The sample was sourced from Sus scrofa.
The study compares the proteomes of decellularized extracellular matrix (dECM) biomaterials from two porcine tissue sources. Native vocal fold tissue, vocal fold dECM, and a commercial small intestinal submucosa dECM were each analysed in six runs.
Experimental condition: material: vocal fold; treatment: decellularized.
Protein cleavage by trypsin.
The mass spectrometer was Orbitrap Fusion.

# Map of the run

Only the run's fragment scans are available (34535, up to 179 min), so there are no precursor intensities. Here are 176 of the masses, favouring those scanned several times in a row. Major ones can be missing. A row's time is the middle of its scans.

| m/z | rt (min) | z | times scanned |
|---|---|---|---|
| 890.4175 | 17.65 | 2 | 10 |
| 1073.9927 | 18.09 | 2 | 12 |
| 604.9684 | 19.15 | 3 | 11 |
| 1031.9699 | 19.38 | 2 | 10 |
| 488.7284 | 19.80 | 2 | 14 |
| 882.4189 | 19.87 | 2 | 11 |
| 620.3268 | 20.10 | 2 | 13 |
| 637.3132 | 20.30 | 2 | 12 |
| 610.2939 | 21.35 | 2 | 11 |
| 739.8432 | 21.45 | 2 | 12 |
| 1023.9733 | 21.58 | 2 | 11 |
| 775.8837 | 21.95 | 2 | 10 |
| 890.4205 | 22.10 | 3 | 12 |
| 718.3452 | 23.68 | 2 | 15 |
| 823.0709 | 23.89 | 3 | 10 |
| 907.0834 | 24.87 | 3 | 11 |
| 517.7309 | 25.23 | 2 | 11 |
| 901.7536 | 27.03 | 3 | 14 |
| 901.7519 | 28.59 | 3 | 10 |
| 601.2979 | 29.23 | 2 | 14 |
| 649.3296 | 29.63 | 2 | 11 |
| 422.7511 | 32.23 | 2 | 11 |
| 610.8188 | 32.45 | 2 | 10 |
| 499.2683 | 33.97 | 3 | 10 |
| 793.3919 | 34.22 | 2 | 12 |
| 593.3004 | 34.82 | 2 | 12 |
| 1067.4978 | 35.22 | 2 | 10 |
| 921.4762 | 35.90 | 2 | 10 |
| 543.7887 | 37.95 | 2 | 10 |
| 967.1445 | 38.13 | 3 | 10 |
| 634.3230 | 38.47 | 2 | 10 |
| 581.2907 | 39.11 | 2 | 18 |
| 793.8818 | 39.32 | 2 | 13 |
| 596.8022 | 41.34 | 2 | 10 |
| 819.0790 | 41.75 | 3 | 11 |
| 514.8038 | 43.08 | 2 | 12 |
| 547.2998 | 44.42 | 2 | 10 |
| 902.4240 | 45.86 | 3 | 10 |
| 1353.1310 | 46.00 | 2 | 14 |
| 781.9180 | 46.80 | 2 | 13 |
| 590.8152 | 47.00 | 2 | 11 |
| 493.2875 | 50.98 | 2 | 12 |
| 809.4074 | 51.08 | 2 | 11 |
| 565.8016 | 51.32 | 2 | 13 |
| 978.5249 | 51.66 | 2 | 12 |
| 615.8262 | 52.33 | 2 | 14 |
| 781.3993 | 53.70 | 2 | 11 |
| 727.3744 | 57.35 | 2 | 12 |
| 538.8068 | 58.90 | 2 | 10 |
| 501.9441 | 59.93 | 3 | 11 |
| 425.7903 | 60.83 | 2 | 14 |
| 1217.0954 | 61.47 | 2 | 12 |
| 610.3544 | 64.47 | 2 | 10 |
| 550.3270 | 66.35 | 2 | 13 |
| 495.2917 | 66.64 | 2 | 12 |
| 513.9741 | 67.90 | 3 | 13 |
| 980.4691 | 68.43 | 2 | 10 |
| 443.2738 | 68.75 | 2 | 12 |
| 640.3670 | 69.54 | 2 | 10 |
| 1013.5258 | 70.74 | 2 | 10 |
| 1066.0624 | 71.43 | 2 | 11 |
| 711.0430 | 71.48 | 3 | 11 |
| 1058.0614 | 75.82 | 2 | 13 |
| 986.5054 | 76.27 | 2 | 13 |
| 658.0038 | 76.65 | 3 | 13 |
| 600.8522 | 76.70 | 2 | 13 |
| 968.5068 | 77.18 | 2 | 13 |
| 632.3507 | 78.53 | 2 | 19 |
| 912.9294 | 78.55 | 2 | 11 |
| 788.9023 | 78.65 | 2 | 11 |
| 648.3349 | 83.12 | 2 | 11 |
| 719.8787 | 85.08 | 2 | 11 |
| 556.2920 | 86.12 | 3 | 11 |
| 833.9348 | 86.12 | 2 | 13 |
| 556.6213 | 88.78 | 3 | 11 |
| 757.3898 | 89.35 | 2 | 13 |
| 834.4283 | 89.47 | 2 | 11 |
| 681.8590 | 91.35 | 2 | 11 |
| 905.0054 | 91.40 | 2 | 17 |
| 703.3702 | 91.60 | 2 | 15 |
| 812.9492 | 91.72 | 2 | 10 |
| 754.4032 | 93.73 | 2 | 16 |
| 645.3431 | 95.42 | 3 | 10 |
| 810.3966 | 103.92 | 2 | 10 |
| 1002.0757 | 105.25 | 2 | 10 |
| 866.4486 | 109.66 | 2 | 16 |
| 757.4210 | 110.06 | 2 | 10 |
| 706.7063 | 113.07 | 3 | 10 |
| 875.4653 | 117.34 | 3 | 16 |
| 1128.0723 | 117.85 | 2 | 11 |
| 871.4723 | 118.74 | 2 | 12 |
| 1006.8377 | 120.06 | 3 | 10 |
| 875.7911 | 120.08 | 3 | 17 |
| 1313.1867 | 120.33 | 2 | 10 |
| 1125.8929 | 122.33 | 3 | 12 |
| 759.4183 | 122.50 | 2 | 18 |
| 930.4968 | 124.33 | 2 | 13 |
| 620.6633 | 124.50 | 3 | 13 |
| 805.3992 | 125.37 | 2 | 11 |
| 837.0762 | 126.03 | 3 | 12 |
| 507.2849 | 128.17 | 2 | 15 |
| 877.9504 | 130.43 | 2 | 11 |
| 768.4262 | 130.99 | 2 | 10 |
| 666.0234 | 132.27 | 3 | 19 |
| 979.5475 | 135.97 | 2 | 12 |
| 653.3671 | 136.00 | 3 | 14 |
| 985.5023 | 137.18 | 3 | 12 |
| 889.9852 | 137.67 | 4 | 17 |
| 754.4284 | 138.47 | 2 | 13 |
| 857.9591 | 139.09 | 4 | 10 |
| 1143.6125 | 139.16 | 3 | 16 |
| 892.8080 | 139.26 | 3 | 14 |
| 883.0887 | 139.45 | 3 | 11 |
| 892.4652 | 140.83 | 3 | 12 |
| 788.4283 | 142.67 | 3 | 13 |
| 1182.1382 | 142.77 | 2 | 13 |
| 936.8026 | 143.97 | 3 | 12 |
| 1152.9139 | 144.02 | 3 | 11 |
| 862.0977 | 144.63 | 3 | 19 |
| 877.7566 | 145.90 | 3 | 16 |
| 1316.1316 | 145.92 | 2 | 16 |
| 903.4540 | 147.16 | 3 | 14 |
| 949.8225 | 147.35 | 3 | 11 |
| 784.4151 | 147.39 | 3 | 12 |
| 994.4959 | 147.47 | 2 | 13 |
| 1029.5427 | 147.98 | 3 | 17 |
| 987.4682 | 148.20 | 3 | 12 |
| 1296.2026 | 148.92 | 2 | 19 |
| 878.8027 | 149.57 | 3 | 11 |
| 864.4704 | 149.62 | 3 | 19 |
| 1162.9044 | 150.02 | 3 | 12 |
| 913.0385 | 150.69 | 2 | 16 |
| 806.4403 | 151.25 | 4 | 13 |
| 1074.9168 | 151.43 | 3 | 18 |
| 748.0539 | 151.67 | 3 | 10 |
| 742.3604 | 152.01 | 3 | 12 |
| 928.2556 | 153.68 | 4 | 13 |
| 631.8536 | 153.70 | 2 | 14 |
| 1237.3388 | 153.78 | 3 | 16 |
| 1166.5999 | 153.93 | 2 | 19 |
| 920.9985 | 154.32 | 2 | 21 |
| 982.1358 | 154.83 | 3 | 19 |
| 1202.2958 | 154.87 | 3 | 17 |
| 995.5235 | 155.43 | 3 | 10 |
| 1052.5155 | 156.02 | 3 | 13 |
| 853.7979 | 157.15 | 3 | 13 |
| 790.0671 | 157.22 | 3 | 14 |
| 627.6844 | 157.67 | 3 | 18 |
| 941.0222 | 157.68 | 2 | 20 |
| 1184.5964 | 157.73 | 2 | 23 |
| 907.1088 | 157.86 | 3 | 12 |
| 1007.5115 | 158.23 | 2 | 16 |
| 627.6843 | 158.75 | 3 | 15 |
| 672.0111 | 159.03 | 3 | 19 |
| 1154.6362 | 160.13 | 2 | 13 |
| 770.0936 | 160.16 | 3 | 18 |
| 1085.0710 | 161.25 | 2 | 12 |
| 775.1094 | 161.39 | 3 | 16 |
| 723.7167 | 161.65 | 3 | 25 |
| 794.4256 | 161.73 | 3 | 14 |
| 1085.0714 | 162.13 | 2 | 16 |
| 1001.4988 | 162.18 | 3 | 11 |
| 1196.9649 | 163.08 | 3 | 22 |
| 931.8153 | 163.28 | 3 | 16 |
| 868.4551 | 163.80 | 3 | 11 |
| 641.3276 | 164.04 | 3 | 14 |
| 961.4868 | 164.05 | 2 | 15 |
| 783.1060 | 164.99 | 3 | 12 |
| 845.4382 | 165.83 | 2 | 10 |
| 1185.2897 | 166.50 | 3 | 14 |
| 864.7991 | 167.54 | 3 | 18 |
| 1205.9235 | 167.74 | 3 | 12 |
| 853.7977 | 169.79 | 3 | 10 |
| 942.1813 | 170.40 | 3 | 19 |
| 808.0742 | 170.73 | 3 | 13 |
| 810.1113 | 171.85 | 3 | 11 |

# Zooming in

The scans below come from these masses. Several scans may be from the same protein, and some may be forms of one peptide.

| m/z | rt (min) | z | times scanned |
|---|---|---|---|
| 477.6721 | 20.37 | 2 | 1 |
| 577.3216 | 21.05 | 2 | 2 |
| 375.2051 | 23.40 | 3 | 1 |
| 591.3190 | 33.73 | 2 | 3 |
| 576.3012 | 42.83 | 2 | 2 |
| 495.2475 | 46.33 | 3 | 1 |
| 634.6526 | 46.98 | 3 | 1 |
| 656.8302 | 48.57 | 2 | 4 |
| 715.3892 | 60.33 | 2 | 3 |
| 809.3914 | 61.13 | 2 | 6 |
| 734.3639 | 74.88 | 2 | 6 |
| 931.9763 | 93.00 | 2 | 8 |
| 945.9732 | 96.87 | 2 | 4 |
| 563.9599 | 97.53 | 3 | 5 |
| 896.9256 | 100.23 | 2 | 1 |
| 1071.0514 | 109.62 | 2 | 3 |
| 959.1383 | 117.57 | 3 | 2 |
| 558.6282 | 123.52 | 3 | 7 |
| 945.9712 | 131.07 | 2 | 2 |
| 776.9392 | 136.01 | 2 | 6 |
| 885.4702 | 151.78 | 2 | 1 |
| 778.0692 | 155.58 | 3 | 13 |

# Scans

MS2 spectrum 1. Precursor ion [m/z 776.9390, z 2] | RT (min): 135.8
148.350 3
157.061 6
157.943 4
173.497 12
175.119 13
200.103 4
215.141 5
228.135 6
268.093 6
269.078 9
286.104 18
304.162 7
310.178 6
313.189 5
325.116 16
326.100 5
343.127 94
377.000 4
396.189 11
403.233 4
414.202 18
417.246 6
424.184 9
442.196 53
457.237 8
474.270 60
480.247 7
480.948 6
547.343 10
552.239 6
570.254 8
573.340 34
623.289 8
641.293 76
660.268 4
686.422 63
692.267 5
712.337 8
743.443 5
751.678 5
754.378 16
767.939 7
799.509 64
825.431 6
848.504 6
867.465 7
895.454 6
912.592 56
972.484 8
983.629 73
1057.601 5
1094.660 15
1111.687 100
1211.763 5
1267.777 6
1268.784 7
Leading candidate: (+27.99)-QEGVQALILVGLER - strong
Source protein: Collagen alpha-3(VI) chain (COL6A3, A0A8D1N6W3)
Peak labels:
y10: 1111.687
b3: 343.127
b6: 641.293
y9: 983.629
y7: 799.509
y6: 686.422
y4: 474.270
y8: 912.592
b4: 442.196
y5: 573.340
b2: 286.104
a4: 414.202
b7: 754.378
b3-H2O: 325.116
y10-NH3: 1094.660
y1: 175.119
y10-H2O^2: 547.343
b4-H2O: 424.184
b2-NH3: 269.078
b6-H2O: 623.289
y4-NH3: 457.237
b5: 570.254
b8: 867.465
y2: 304.162
y12 M+1: 1268.784
precursor-H2O^2: 767.939
y12: 1267.777
b2-H2O: 268.093
b5-H2O: 552.239
b1: 157.061
int. VQ: 228.135
y3: 417.246
int. QAL: 313.189
b3-NH3: 326.100
int. QA: 200.103

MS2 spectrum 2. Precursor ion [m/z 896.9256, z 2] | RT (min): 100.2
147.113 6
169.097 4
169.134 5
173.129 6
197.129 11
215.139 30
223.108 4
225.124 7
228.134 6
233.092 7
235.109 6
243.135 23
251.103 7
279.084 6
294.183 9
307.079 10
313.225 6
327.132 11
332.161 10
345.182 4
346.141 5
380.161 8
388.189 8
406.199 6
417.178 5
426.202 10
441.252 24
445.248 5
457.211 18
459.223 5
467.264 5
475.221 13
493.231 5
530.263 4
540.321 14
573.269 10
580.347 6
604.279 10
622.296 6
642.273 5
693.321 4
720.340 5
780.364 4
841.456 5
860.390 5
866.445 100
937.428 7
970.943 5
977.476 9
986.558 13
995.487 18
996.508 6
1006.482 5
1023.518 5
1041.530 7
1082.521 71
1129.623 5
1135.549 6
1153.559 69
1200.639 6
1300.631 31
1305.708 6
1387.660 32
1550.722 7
Leading candidate: ELYSFASEPNDVFFK - very strong
Source protein: Collagen alpha-3(VI) chain (COL6A3, A0A8D1N6W3)
Peak labels:
y7: 866.445
y9: 1082.521
y10: 1153.559
y12: 1387.660
y11: 1300.631
a2: 215.139
y3: 441.252
b2: 243.135
y8: 995.487
y4: 540.321
b4-H2O: 475.221
int. PND: 327.132
int. PNDVF: 573.269
int. PNDV: 426.202
y8-H2O: 977.476
y2: 294.183
b3-H2O: 388.189
int. YS-H2O: 233.092
int. YS: 251.103
b2-H2O: 225.124
y13: 1550.722
b3: 406.199
y10-H2O: 1135.549
y1: 147.113
int. SF: 235.109
b5-H2O: 622.296
int. PNDVFF: 720.340
b4: 493.231
int. YS-CO: 223.108
b7-H2O: 780.364
b6-H2O: 693.321

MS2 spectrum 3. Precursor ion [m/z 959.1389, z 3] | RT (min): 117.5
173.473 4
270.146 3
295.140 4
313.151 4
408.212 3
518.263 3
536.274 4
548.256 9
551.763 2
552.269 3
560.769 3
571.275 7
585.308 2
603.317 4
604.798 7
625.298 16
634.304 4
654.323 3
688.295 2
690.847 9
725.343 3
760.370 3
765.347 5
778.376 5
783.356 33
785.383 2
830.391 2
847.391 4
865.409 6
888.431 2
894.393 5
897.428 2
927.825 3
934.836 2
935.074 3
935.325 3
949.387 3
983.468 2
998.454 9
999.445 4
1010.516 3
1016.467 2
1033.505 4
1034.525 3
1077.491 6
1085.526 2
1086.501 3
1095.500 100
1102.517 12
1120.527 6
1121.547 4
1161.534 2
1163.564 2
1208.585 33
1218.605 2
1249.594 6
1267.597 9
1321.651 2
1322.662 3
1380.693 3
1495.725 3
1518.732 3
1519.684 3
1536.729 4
Leading candidate: VTATYNQSPASFLSSILPSQPDYSSSK - very strong
Source protein: Myotilin (MYOT, A0A8D1LJR6)
Peak labels:
y10: 1095.500
y11: 1208.585
y7: 783.356
b11-H2O: 1102.517
y9: 998.454
b12: 1267.597
y10^2: 548.256
y5: 571.275
y11^2: 604.798
b8: 865.409
y10-H2O: 1077.491
b11: 1120.527
b12-H2O: 1249.594
y7-H2O: 765.347
y8-NH3: 894.393
b7: 778.376
int. QSP-H2O: 295.140
b5: 536.274
int. PASFLS: 603.317
b15-H2O: 1536.729
b8-H2O: 847.391
int. QSP: 313.151
b10: 1033.505
b7-H2O: 760.370
y14: 1495.725
y4: 408.212
b5-H2O: 518.263
b13: 1380.693
y12 M+1: 1322.662
y12: 1321.651
int. PSQPDY: 688.295
b10-NH3: 1016.467

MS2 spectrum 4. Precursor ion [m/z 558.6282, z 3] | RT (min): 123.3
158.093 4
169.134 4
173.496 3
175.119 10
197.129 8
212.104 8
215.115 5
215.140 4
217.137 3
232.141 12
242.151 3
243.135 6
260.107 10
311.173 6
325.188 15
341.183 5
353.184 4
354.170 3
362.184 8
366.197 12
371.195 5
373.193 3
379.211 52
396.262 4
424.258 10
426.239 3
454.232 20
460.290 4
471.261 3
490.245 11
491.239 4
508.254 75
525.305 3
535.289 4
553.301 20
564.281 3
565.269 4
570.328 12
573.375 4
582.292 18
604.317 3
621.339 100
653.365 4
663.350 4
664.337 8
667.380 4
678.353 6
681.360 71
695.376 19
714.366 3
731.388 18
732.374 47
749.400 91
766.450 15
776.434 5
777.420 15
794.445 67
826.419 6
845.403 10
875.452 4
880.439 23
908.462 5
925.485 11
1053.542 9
Leading candidate: VPNLEQLMQLEFGR - very strong
Source protein: Collagen alpha-3(VI) chain (COL6A3, A0A8D1N6W3)
Peak labels:
y5: 621.339
y6: 749.400
y4: 508.254
b6: 681.360
b7: 794.445
y3: 379.211
y6-NH3: 732.374
y7: 880.439
b5: 553.301
int. PNLE: 454.232
int. PNLEQL: 695.376
int. PNLEQ: 582.292
y6-H2O: 731.388
int. PNL: 325.188
b7-NH3: 777.420
a7: 766.450
y2: 232.141
y6-H2O^2: 366.197
b8: 925.485
y4-H2O: 490.245
b4: 424.258
y1: 175.119
int. MQ: 260.107
b9: 1053.542
b2: 197.129
y3-NH3: 362.184
b6-NH3: 664.337
int. PN: 212.104
b3: 311.173
int. LE: 243.135
int. LEQ: 371.195
b7-H2O: 776.434
y2-NH3: 215.115
b8-NH3: 908.462
a4: 396.262
y1-NH3: 158.093
b5-H2O: 535.289
a6: 653.365
b6-H2O: 663.350
int. LEQ-H2O: 353.184
a2: 169.134
int. LE-CO: 215.140
a5: 525.305
int. QL: 242.151
y5-NH3: 604.317
int. QLM: 373.193

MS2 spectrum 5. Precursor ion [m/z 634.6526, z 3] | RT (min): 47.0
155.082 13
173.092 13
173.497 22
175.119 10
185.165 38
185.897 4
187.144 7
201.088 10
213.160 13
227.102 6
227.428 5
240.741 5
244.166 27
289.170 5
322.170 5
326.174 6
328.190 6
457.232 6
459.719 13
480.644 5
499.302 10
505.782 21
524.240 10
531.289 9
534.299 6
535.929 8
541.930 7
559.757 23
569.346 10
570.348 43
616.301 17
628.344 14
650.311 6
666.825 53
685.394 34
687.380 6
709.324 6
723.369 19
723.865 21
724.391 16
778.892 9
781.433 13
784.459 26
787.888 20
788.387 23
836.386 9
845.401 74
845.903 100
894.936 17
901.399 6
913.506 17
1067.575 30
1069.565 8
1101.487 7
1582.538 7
Leading candidate: IVDELTIAESNC(+58.01)PRGAR - very strong
Source protein: Collagen alpha-3(VI) chain (COL6A3, A0A8D1N6W3)
Peak labels:
y15^2 M+1: 845.903
y15^2: 845.401
y12^2: 666.825
a2: 185.165
b7: 784.459
y10^2: 559.757
y14^2 M+1: 788.387
y13^2 M+1: 723.865
y14^2: 787.888
y13^2: 723.369
y11^2: 616.301
y16^2: 894.936
b2: 213.160
int. AE-CO: 173.092
y8^2: 459.719
y1: 175.119
y9^2: 524.240
int. AE: 201.088
y14-H2O^2: 778.892
y10-NH3: 1101.487
b4: 457.232
b3: 328.190
y8-NH3: 901.399

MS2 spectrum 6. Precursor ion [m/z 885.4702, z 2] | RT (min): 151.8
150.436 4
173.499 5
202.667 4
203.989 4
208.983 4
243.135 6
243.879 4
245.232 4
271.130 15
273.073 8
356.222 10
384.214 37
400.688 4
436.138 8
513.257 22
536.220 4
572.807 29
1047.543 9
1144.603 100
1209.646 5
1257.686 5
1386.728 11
Leading candidate: (+27.99)-ELIELPPFEIVTGER - weak
Source protein: mRNA(cytosine(6666)) deaminase (APOBEC2, A0A8D0XF77), if the peptide is right
Peak labels:
y10: 1144.603
b3: 384.214
y10^2: 572.807
b4: 513.257
b2: 271.130
y12: 1386.728
a3: 356.222
y9: 1047.543
a2: 243.135
y11: 1257.686
b10: 1209.646

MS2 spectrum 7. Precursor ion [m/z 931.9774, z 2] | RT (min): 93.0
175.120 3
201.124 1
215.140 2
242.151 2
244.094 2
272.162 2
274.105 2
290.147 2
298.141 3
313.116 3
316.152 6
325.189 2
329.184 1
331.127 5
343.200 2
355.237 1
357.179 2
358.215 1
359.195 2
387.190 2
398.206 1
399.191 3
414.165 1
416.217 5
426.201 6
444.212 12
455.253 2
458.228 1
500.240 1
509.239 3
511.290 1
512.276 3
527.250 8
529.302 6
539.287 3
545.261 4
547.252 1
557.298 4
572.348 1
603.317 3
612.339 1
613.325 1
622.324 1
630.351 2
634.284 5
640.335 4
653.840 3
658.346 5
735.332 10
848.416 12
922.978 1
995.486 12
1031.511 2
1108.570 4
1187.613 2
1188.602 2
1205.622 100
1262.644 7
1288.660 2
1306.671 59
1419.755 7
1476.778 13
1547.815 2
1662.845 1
Leading candidate: LSDAGITPLFLTSQEDR - very strong
Source protein: Collagen alpha-3(VI) chain (COL6A3, A0A8D1N6W3)
Peak labels:
y10: 1205.622
y11: 1306.671
y13: 1476.778
y8: 995.486
y7: 848.416
b5: 444.212
y6: 735.332
y12: 1419.755
b3: 316.152
a6: 529.302
b5-H2O: 426.201
a5: 416.217
y5: 634.284
b7: 658.346
int. SDAG: 331.127
b7-H2O: 640.335
b6: 557.298
y9: 1108.570
b6-H2O: 539.287
y10^2: 603.317
b3-H2O: 298.141
y1: 175.120
y11^2: 653.840
int. AGI: 242.151
y10-NH3: 1188.602
b4: 387.190
y11-H2O: 1288.660
int. DAG: 244.094
int. DAGI: 357.179
int. AGIT: 343.200
y10-H2O: 1187.613
a7: 630.351
int. GIT: 272.162
y14: 1547.815
int. SDA: 274.105
int. IT: 215.140
a4: 359.195
y2: 290.147
b2: 201.124
precursor-H2O^2: 922.978
y4: 547.252
int. PLFLT: 572.348
int. PLF: 358.215
y15: 1662.845

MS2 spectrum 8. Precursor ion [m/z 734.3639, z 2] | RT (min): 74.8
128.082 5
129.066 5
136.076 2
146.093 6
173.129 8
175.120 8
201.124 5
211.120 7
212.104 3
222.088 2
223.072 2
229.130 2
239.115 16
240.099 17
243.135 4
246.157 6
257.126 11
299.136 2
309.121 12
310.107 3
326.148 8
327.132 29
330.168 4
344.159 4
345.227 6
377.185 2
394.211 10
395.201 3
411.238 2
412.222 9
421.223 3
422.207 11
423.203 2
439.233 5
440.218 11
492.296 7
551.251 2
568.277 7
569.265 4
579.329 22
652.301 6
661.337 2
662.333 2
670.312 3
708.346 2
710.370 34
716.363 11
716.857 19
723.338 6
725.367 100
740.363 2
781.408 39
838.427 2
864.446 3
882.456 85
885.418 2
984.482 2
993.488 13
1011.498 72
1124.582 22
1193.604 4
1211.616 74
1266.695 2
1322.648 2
Leading candidate: QQSLETAMSFVAR - very strong
Source protein: Collagen alpha-3(VI) chain (COL6A3, A0A8D1N6W3)
Peak labels:
precursor-H2O^2: 725.367
y8: 882.456
y11: 1211.616
y9: 1011.498
y7: 781.408
y6: 710.370
b3-NH3: 327.132
y10: 1124.582
y5: 579.329
b2-NH3: 240.099
b2-H2O: 239.115
y9-H2O: 993.488
b2: 257.126
b4-NH3: 440.218
int. SL-CO: 173.129
y1: 175.120
b3-H2O: 326.148
b5-H2O: 568.277
y4: 492.296
y2: 246.157
y3: 345.227
b4-H2O: 439.233
int. SL: 201.124
b5-NH3: 569.265
y11-H2O: 1193.604
b3: 344.159
int. SLE: 330.168
int. LE: 243.135
y8-H2O: 864.446
b6-NH3: 670.312
a2: 229.130
y12-H2O^2: 661.337
b7-H2O: 740.363
y12-NH3: 1322.648

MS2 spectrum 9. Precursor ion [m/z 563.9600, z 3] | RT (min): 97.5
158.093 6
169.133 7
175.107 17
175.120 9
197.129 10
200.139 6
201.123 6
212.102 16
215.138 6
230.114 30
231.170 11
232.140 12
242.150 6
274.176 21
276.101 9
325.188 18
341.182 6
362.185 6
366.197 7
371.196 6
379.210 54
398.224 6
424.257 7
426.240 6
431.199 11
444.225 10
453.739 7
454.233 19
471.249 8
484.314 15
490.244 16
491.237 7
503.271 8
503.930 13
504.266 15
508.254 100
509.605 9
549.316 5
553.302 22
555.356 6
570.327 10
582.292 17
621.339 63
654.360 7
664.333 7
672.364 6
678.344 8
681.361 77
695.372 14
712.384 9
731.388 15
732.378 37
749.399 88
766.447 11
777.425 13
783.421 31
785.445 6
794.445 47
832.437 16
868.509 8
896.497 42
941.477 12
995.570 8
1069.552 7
Compared with scan 4, this peptide measures about 16.00 Da heavier. Recurring here: that scan's b6, b7, y1, y2, y3, y4, y5 and y6. Moved by the same mass: that scan's b8 to 941.477.
Leading candidate: VPNLEQLM(+15.99)QLEFGR - very strong
Source protein: Collagen alpha-3(VI) chain (COL6A3, A0A8D1N6W3)
Peak labels:
y4: 508.254
y6: 749.399
b6: 681.361
y5: 621.339
y3: 379.210
b7: 794.445
y6-NH3: 732.378
b5: 553.302
int. PNLE: 454.233
int. PNL: 325.188
int. PNLEQ: 582.292
y7-CH4SO: 832.437
y4-H2O: 490.244
int. PN: 212.102
y6-H2O: 731.388
int. PNLEQL: 695.372
b7-NH3: 777.425
b8: 941.477
y2: 232.140
a7: 766.447
b2: 197.129
y1: 175.120
int. M(+15.99)Q: 276.101
b4: 424.257
a2: 169.133
y6-H2O^2: 366.197
b6-NH3: 664.333
int. LEQ: 371.196
y1-NH3: 158.093
int. QL: 242.150
y3-NH3: 362.185

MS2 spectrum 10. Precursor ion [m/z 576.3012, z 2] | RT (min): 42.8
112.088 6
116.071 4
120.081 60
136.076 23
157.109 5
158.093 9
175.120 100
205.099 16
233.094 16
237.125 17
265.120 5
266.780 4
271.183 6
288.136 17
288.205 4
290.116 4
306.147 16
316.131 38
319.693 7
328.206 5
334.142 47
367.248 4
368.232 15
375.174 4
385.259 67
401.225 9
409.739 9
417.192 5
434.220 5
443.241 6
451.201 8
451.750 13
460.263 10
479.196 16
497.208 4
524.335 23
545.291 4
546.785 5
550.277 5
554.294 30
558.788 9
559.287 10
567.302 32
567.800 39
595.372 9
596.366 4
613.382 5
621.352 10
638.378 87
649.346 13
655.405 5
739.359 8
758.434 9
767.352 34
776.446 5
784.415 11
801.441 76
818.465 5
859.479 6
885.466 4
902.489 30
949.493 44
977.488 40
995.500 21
Leading candidate: (+27.99)-GFTYNRPLR - strong
Source protein: Collagen alpha-3(VI) chain (COL6A3, A0A8D1N6W3)
Peak labels:
y1: 175.120
y5-NH3: 638.378
y6-NH3: 801.441
y3: 385.259
imm(F): 120.081
b3: 334.142
a8: 949.493
b8: 977.488
precursor-H2O^2 M+1: 567.800
b3-H2O: 316.131
b6: 767.352
precursor-H2O^2: 567.302
y7-NH3: 902.489
y4-NH3: 524.335
imm(Y): 136.076
int. TY-CO: 237.125
b2: 233.094
b4-H2O: 479.196
a3: 306.147
a2: 205.099
y3-NH3: 368.232
y7-NH3^2: 451.750
y7^2: 460.263
y6-NH3^2: 401.225
y1-NH3: 158.093
y6^2: 409.739
a6: 739.359
y5-NH3^2: 319.693
imm(R-NH3): 112.088
y4^2: 271.183
y5^2: 328.206
y1-H2O: 157.109
y6: 818.465
y5: 655.405
int. YNR: 434.220
int. TY: 265.120
y3-H2O: 367.248
b6-H2O^2: 375.174
b4: 497.208
y2: 288.205

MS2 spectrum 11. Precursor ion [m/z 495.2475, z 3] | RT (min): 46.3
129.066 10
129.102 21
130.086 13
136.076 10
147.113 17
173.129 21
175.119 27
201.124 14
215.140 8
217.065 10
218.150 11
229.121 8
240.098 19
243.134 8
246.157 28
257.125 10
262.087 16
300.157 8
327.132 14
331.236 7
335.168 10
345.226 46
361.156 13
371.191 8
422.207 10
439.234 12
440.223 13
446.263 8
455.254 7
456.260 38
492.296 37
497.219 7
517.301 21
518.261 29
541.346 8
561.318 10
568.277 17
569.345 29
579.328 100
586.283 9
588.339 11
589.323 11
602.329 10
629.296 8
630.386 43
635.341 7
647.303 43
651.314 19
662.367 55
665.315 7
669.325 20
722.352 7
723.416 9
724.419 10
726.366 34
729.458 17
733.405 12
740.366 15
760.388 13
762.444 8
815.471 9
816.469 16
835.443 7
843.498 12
Relative to scan 8, the neutral mass is about 16.01 Da heavier. The peaks in common include scan 8's b2, y1, y2, y3, y4 and y5. Shifted by that mass: scan 8's y6 to 726.366.
Leading candidate: QQSLETAM(+15.99)SFVAR - very strong
Source protein: Collagen alpha-3(VI) chain (COL6A3, A0A8D1N6W3)
Peak labels:
y5: 579.328
y6-CH4SO: 662.367
y3: 345.226
y4: 492.296
y6: 726.366
y2: 246.157
y1: 175.119
b6-H2O: 669.325
b2-NH3: 240.098
b5-H2O: 568.277
b7-H2O: 740.366
b3-NH3: 327.132
y7-CH4SO: 733.405
b4-H2O: 439.234
y5-H2O: 561.318
b2: 257.125
b5: 586.283

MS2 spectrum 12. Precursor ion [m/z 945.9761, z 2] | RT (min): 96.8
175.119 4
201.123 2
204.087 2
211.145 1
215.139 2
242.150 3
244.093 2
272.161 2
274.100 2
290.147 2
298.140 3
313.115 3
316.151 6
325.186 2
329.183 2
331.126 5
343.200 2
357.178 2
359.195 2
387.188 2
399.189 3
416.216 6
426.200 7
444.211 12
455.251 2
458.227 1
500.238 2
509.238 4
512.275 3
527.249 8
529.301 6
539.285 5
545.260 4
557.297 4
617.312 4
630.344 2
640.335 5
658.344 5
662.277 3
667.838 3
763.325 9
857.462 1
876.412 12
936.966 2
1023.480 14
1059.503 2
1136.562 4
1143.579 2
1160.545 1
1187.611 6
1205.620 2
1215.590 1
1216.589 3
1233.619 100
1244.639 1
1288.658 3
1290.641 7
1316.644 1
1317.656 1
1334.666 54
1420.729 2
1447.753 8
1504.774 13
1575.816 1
Compared with scan 7, the neutral mass is about 28.00 Da heavier. Recurring here: that scan's b2, b3, b4, b5, b6, b7, y1 and y2. Moved by the same mass: scan 7's y5 to 662.277, y6 to 763.325, y7 to 876.412, y8 to 1023.480, y9 to 1136.562.
Leading candidate: LSDAGITPLFLTS(+27.99)QEDR - strong
Source protein: Collagen alpha-3(VI) chain (COL6A3, A0A8D1N6W3)
Peak labels:
y10: 1233.619
y11: 1334.666
y8: 1023.480
y13: 1504.774
b5: 444.211
y7: 876.412
y6: 763.325
y12: 1447.753
b5-H2O: 426.200
a6: 529.301
a5: 416.216
b3: 316.151
b7-H2O: 640.335
b7: 658.344
int. SDAG: 331.126
b6-H2O: 539.285
y1: 175.119
b6: 557.297
y9: 1136.562
y10^2: 617.312
b3-H2O: 298.140
int. AGI: 242.150
y5: 662.277
y11^2: 667.838
y10-NH3: 1216.589
int. DAGI: 357.178
int. GIT: 272.161
int. S(+27.99)Q: 244.093
b4: 387.188
int. AGIT: 343.200
precursor-H2O^2: 936.966
b2: 201.123
y2: 290.147
a4: 359.195
int. IT: 215.139
y14: 1575.816
int. LTS(+27.99)Q: 458.227
y11-H2O M+1: 1317.656
y11-H2O: 1316.644
int. PL: 211.145

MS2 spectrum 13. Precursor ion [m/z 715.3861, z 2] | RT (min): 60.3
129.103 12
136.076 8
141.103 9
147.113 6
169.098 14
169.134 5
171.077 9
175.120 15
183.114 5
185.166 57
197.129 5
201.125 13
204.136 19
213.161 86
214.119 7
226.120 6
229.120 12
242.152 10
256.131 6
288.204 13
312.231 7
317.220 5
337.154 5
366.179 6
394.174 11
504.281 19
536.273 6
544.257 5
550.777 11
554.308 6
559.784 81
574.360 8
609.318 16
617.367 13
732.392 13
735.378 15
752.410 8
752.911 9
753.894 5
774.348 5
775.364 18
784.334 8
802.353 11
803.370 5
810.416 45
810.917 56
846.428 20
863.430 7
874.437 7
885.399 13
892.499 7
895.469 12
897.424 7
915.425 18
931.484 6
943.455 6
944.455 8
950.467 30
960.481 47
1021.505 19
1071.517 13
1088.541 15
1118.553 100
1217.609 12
Leading candidate: LVVPASQC(+58.01)GSLIGK - very strong
Source protein: Poly(rC) binding protein 2 (PCBP2, A0A5G2QDP8)
Peak labels:
y11: 1118.553
b2: 213.161
y11^2: 559.784
a2: 185.166
y9: 950.467
y2: 204.136
y10: 1021.505
y12^2: 609.318
y7: 735.378
int. PA: 169.098
int. SL: 201.125
y1-H2O: 129.103
y11-H2O^2: 550.777
int. PA-CO: 141.103
y6: 574.360
y8: 863.430
b3: 312.231
y1: 147.113
int. PAS: 256.131
int. VP-CO: 169.134
int. SL-H2O: 183.114
y3: 317.220
int. VP: 197.129

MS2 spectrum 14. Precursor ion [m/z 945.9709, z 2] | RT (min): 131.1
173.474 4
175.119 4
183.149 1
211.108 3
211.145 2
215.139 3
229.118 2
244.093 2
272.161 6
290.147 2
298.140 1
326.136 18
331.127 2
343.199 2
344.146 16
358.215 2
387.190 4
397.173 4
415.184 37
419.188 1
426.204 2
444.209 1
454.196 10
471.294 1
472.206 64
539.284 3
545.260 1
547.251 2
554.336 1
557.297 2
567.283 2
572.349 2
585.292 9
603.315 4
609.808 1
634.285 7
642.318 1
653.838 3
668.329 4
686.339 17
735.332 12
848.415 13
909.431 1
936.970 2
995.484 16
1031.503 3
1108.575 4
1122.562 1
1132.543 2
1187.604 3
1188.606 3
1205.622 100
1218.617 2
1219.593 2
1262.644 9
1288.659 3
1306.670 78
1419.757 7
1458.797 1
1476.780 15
Relative to scan 7, the neutral mass is about 27.99 Da heavier. Recurring here: scan 7's y8, y9, y10, y10^2, y11, y11^2, y12 and y13. Shifted by that mass: scan 7's b2 to 229.118, b3 to 344.146, b4 to 415.184, b5 to 472.206, b6 to 585.292.
Leading candidate: (+27.99)-LSDAGITPLFLTSQEDR - moderate; alternatively LS(+27.99)DAGITPLFLTSQEDR - very weak
These differ only in where the modification sits.
Source protein: Collagen alpha-3(VI) chain (COL6A3, A0A8D1N6W3)
Peak labels for the leading candidate:
y10: 1205.622
y11: 1306.670
b5: 472.206
b4: 415.184
b3-H2O: 326.136
b7: 686.339
y8: 995.484
b3: 344.146
y13: 1476.780
y7: 848.415
y6: 735.332
b5-H2O: 454.196
b6: 585.292
y5: 634.285
y12: 1419.757
int. GIT: 272.161
y10^2: 603.315
y1: 175.119
b4-H2O: 397.173
a4: 387.190
b7-H2O: 668.329
y9: 1108.575
int. IT: 215.139
y11-H2O: 1288.659
y10-NH3: 1188.606
b2-H2O: 211.108
y10-H2O: 1187.604
y11^2: 653.838
y2: 290.147
int. PLFLT: 572.349
int. PLF: 358.215
b2: 229.118
int. AGIT: 343.199
y4: 547.251
b6-H2O: 567.283
a6: 557.297
int. PL: 211.145
int. SDAG: 331.127
int. DAG: 244.093
precursor-H2O^2: 936.970
y3: 419.188
int. PL-CO: 183.149
a5: 444.209

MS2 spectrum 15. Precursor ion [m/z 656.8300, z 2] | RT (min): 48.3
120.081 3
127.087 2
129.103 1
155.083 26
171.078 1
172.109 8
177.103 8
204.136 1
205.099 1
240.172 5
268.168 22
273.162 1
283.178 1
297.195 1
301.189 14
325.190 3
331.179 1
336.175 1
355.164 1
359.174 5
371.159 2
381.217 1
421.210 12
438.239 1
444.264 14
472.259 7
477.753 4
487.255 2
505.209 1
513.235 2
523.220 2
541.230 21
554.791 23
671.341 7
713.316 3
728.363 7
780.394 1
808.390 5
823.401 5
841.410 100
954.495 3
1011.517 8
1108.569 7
Leading candidate: unknown

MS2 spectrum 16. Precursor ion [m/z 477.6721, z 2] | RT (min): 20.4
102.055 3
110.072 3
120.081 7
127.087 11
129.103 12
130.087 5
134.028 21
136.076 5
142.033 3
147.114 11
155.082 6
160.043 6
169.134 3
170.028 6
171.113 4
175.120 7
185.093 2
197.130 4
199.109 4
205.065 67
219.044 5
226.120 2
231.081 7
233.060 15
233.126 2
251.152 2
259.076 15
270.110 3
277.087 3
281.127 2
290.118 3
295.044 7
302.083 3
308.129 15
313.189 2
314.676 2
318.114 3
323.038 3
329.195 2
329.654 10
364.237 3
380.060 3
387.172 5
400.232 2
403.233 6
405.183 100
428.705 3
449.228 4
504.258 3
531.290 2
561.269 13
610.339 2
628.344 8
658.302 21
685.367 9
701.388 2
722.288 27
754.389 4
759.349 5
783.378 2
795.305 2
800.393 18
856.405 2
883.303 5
Leading candidate: AC(+58.01)C(+58.01)GVPC(+58.01)K - very strong
Source protein: Collagen alpha-3(VI) chain (COL6A3, A0A8D1N6W3)
Peak labels:
y3: 405.183
a2: 205.065
y6: 722.288
b2: 233.060
int. PC(+58.01): 259.076
y2: 308.129
y5: 561.269
y1-H2O: 129.103
y1: 147.114
int. PC(+58.01)-CO: 231.081
int. C(+58.01)C(+58.01)-CO: 295.044
int. C(+58.01)G: 219.044
y1-NH3: 130.087
y7: 883.303
y3-H2O: 387.172
int. VP: 197.130
y2-H2O: 290.118
int. C(+58.01)C(+58.01)G: 380.060
int. VP-CO: 169.134
int. C(+58.01)GV: 318.114
int. C(+58.01)C(+58.01): 323.038

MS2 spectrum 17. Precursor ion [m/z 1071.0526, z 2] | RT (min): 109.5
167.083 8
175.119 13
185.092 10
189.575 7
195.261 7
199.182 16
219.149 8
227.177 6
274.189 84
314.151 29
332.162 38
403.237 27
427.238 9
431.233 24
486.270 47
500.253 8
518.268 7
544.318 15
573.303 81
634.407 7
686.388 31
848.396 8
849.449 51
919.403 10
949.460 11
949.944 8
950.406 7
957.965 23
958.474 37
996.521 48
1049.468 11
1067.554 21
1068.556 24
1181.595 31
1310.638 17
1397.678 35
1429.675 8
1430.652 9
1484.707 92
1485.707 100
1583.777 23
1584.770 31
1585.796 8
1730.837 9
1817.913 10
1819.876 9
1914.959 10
Leading candidate: LLPSFVSSENAFYLSPDVR - very strong
Source protein: Collagen alpha-3(VI) chain (COL6A3, A0A8D1N6W3)
Peak labels:
y13 M+1: 1485.707
y13: 1484.707
y2: 274.189
y5: 573.303
y7: 849.449
y8: 996.521
y4: 486.270
int. PSF: 332.162
y17^2 M+1: 958.474
y12: 1397.678
y6: 686.388
y14 M+1: 1584.770
y10: 1181.595
int. PSF-H2O: 314.151
int. PSFV: 431.233
y9 M+1: 1068.556
y17^2: 957.965
y14: 1583.777
y9: 1067.554
y11: 1310.638
a2: 199.182
y1: 175.119
y17-NH3^2: 949.460
int. PS: 185.092
y17: 1914.959
y15: 1730.837
int. PS-H2O: 167.083
b2: 227.177

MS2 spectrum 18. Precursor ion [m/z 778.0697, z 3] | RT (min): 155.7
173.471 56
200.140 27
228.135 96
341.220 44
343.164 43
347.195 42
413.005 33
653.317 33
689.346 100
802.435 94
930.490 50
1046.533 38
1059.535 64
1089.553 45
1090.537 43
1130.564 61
Leading candidate: LNLLDLDYELAEQLDNIAEK - strong
Source protein: Collagen alpha-3(VI) chain (COL6A3, A0A8D1N6W3)
Peak labels:
y6: 689.346
b2: 228.135
y7: 802.435
y9: 1059.535
y10: 1130.564
y8: 930.490
b9: 1089.553
b3: 341.220
int. LDN: 343.164
y3: 347.195
a2: 200.140

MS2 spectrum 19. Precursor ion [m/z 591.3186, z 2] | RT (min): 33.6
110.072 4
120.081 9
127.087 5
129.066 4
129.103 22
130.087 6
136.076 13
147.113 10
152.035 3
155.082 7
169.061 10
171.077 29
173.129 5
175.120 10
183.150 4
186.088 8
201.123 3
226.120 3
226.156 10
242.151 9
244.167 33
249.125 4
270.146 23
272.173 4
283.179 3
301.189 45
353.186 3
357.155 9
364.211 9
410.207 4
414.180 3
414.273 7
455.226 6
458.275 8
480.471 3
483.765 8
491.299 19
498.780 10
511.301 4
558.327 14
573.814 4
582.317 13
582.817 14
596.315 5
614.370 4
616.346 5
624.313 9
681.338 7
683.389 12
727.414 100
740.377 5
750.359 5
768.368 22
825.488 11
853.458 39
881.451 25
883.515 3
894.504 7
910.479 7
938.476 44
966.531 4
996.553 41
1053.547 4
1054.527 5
Leading candidate: (+27.99)-GDRGPIGSIGPK - moderate
Source protein: Collagen alpha-3(VI) chain (COL6A3, A0A8D1N6W3), if the peptide is right
Peak labels:
y3: 301.189
b10: 938.476
a9: 853.458
y2: 244.167
b9: 881.451
b8: 768.368
y1-H2O: 129.103
y10^2: 491.299
y6: 558.327
precursor-H2O^2 M+1: 582.817
precursor-H2O^2: 582.317
y9: 825.488
y1: 147.113
y2-H2O: 226.156
b3: 357.155
b6: 624.313
y4: 414.273
a10: 910.479
b7: 681.338
y1-NH3: 130.087
a6: 596.315
b8-H2O: 750.359
a8: 740.377
b4: 414.180
y3-H2O: 283.179

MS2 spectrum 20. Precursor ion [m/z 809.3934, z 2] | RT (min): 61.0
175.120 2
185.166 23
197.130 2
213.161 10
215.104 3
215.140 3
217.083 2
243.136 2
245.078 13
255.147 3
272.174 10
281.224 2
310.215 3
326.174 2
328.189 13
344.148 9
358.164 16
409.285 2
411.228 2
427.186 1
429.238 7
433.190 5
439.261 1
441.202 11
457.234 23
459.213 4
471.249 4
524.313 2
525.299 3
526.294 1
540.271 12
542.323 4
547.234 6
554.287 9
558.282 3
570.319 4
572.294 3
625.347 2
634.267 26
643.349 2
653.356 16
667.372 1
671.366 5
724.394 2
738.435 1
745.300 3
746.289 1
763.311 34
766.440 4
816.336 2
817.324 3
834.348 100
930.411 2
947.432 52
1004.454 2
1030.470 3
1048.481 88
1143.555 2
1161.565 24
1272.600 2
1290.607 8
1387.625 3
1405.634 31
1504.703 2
Relative to scan 5, the neutral mass is about 284.16 Da lighter. Shared peaks include that scan's b2, b3, b4 and y1.
Leading candidate: IVDELTIAESNC(+58.01)PR - very strong
Source protein: Collagen alpha-3(VI) chain (COL6A3, A0A8D1N6W3)
Peak labels:
y7: 834.348
y9: 1048.481
y8: 947.432
y6: 763.311
y12: 1405.634
y5: 634.267
y10: 1161.565
a2: 185.166
b4: 457.234
b6-H2O: 653.356
int. DEL: 358.164
b3: 328.189
int. DE: 245.078
y2: 272.174
b2: 213.161
int. VDE: 344.148
y11: 1290.607
a4: 429.238
y4: 547.234
b6: 671.366
y3: 433.190
a5: 542.323
int. DELT: 459.213
b7-H2O: 766.440
b5: 570.319
y2-NH3: 255.147
y9-H2O: 1030.470
y7-NH3: 817.324
y12-H2O: 1387.625
int. VD: 215.104
y6-H2O: 745.300
int. LT: 215.140
int. EL: 243.136
y10-H2O: 1143.555
y11-H2O: 1272.600
y13: 1504.703
int. ES: 217.083
y7-H2O: 816.336
y8-NH3: 930.411
y1: 175.120
int. LT-H2O: 197.130
y6-NH3: 746.289

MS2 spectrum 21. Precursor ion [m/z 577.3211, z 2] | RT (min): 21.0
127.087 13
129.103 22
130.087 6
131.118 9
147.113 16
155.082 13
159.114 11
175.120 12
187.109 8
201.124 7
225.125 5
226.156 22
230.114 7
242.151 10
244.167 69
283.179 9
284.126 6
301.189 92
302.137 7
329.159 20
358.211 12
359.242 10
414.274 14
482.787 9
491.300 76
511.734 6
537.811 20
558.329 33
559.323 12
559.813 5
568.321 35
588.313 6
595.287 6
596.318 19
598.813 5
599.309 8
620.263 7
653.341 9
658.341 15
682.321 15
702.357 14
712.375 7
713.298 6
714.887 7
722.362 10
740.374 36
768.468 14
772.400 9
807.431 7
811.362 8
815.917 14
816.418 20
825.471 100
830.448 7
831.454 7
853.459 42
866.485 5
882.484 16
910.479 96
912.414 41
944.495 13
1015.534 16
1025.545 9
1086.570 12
Leading candidate: GDRGPIGSIGPK - very strong
Source protein: Collagen alpha-3(VI) chain (COL6A3, A0A8D1N6W3)
Peak labels:
b10: 910.479
y3: 301.189
y10^2: 491.300
y2: 244.167
b9: 853.459
b8: 740.374
precursor-H2O^2: 568.321
y6: 558.329
y1-H2O: 129.103
y2-H2O: 226.156
b3: 329.159
b6: 596.318
y1: 147.113
a10: 882.484
y4: 414.274
y8: 768.468
int. GP-CO: 127.087
int. GP: 155.082
b8-H2O: 722.362
y3-H2O: 283.179
b7: 653.341
y10-NH3^2: 482.787
int. SI: 201.124
a8: 712.375
y1-NH3: 130.087
Likely also present: LQTESGEFSR/2 at m/z 577.28, with y1 175.120, b2 242.151, y5 595.287, y6 682.321, y7 811.362, y8 912.414

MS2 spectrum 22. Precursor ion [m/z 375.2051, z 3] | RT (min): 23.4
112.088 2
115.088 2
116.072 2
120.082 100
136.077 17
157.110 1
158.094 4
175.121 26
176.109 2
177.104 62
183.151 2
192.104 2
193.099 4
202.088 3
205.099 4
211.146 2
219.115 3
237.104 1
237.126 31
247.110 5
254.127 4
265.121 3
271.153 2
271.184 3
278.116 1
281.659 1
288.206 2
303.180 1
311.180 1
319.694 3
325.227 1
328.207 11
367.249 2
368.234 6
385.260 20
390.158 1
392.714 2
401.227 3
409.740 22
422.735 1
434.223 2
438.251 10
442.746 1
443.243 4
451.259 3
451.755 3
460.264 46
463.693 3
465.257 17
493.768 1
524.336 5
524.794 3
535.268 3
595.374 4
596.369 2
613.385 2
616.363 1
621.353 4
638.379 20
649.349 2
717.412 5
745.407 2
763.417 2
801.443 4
Compared with scan 10, this peptide measures about 27.99 Da lighter. Recurring here: scan 10's y1, y2, y3, y4^2, y5^2, y6^2 and y7^2. Shifted by that mass: that scan's b2 to 205.099.
Leading candidate: GFTYNRPLR - very strong
Source protein: Collagen alpha-3(VI) chain (COL6A3, A0A8D1N6W3)
Peak labels:
imm(F): 120.082
a2: 177.104
y7^2: 460.264
int. TY-CO: 237.126
y1: 175.121
y6^2: 409.740
y3: 385.260
y5-NH3: 638.379
imm(Y): 136.077
y5^2: 328.207
y3-NH3: 368.234
int. TY-H2O: 247.110
y4-NH3: 524.336
y1-NH3: 158.094
y6-NH3: 801.443
b2: 205.099
y7-NH3^2: 451.755
y5-NH3^2: 319.694
y6-NH3^2: 401.227
y8-H2O^2: 524.794
y4^2: 271.184
y7-H2O^2: 451.259
int. TYNR: 535.268
int. TY: 265.121
imm(R-NH3): 112.088
int. PL-CO: 183.151
y3-H2O: 367.249
int. NR: 271.153
int. PL: 211.146
y2: 288.206
int. YN: 278.116
y1-H2O: 157.110

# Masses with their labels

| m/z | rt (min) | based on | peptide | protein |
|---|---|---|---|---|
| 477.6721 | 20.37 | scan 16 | AC(+58.01)C(+58.01)GVPC(+58.01)K | COL6A3 |
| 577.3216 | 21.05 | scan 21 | GDRGPIGSIGPK | COL6A3 |
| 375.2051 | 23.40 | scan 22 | GFTYNRPLR | COL6A3 |
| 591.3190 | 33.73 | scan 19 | (+27.99)-GDRGPIGSIGPK (uncertain) | COL6A3, if the peptide is right |
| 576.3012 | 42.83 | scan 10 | (+27.99)-GFTYNRPLR | COL6A3 |
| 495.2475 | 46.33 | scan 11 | QQSLETAM(+15.99)SFVAR | COL6A3 |
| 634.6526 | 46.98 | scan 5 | IVDELTIAESNC(+58.01)PRGAR | COL6A3 |
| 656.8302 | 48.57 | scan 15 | not assigned | - |
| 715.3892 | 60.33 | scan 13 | LVVPASQC(+58.01)GSLIGK | PCBP2 |
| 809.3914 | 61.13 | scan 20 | IVDELTIAESNC(+58.01)PR | COL6A3 |
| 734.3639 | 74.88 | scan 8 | QQSLETAMSFVAR | COL6A3 |
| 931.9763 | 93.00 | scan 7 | LSDAGITPLFLTSQEDR | COL6A3 |
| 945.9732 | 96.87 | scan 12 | LSDAGITPLFLTS(+27.99)QEDR | COL6A3 |
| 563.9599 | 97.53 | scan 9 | VPNLEQLM(+15.99)QLEFGR | COL6A3 |
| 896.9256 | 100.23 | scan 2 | ELYSFASEPNDVFFK | COL6A3 |
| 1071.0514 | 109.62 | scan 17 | LLPSFVSSENAFYLSPDVR | COL6A3 |
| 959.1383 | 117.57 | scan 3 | VTATYNQSPASFLSSILPSQPDYSSSK | MYOT |
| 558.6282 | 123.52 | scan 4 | VPNLEQLMQLEFGR | COL6A3 |
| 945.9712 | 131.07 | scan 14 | (+27.99)-LSDAGITPLFLTSQEDR (site uncertain) | COL6A3 |
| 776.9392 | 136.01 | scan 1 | (+27.99)-QEGVQALILVGLER | COL6A3 |
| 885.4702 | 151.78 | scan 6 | (+27.99)-ELIELPPFEIVTGER (only a guess) | APOBEC2, if the peptide is right |
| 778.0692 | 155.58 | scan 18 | LNLLDLDYELAEQLDNIAEK | COL6A3 |

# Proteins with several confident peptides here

- Scans 1, 2, 4, 5, 7, 8, 9, 10, 11, 12, 14, 16, 17, 18, 20, 21 and 22: 12 peptides of Collagen alpha-3(VI) chain (COL6A3, A0A8D1N6W3). These scans cover residues 1764-1828, 1834-1845, 2221-2237, 2277-2289, 2326-2342, 2575-2589 and 2608-2626 of its 2917 residues. Scan 19 may belong here too.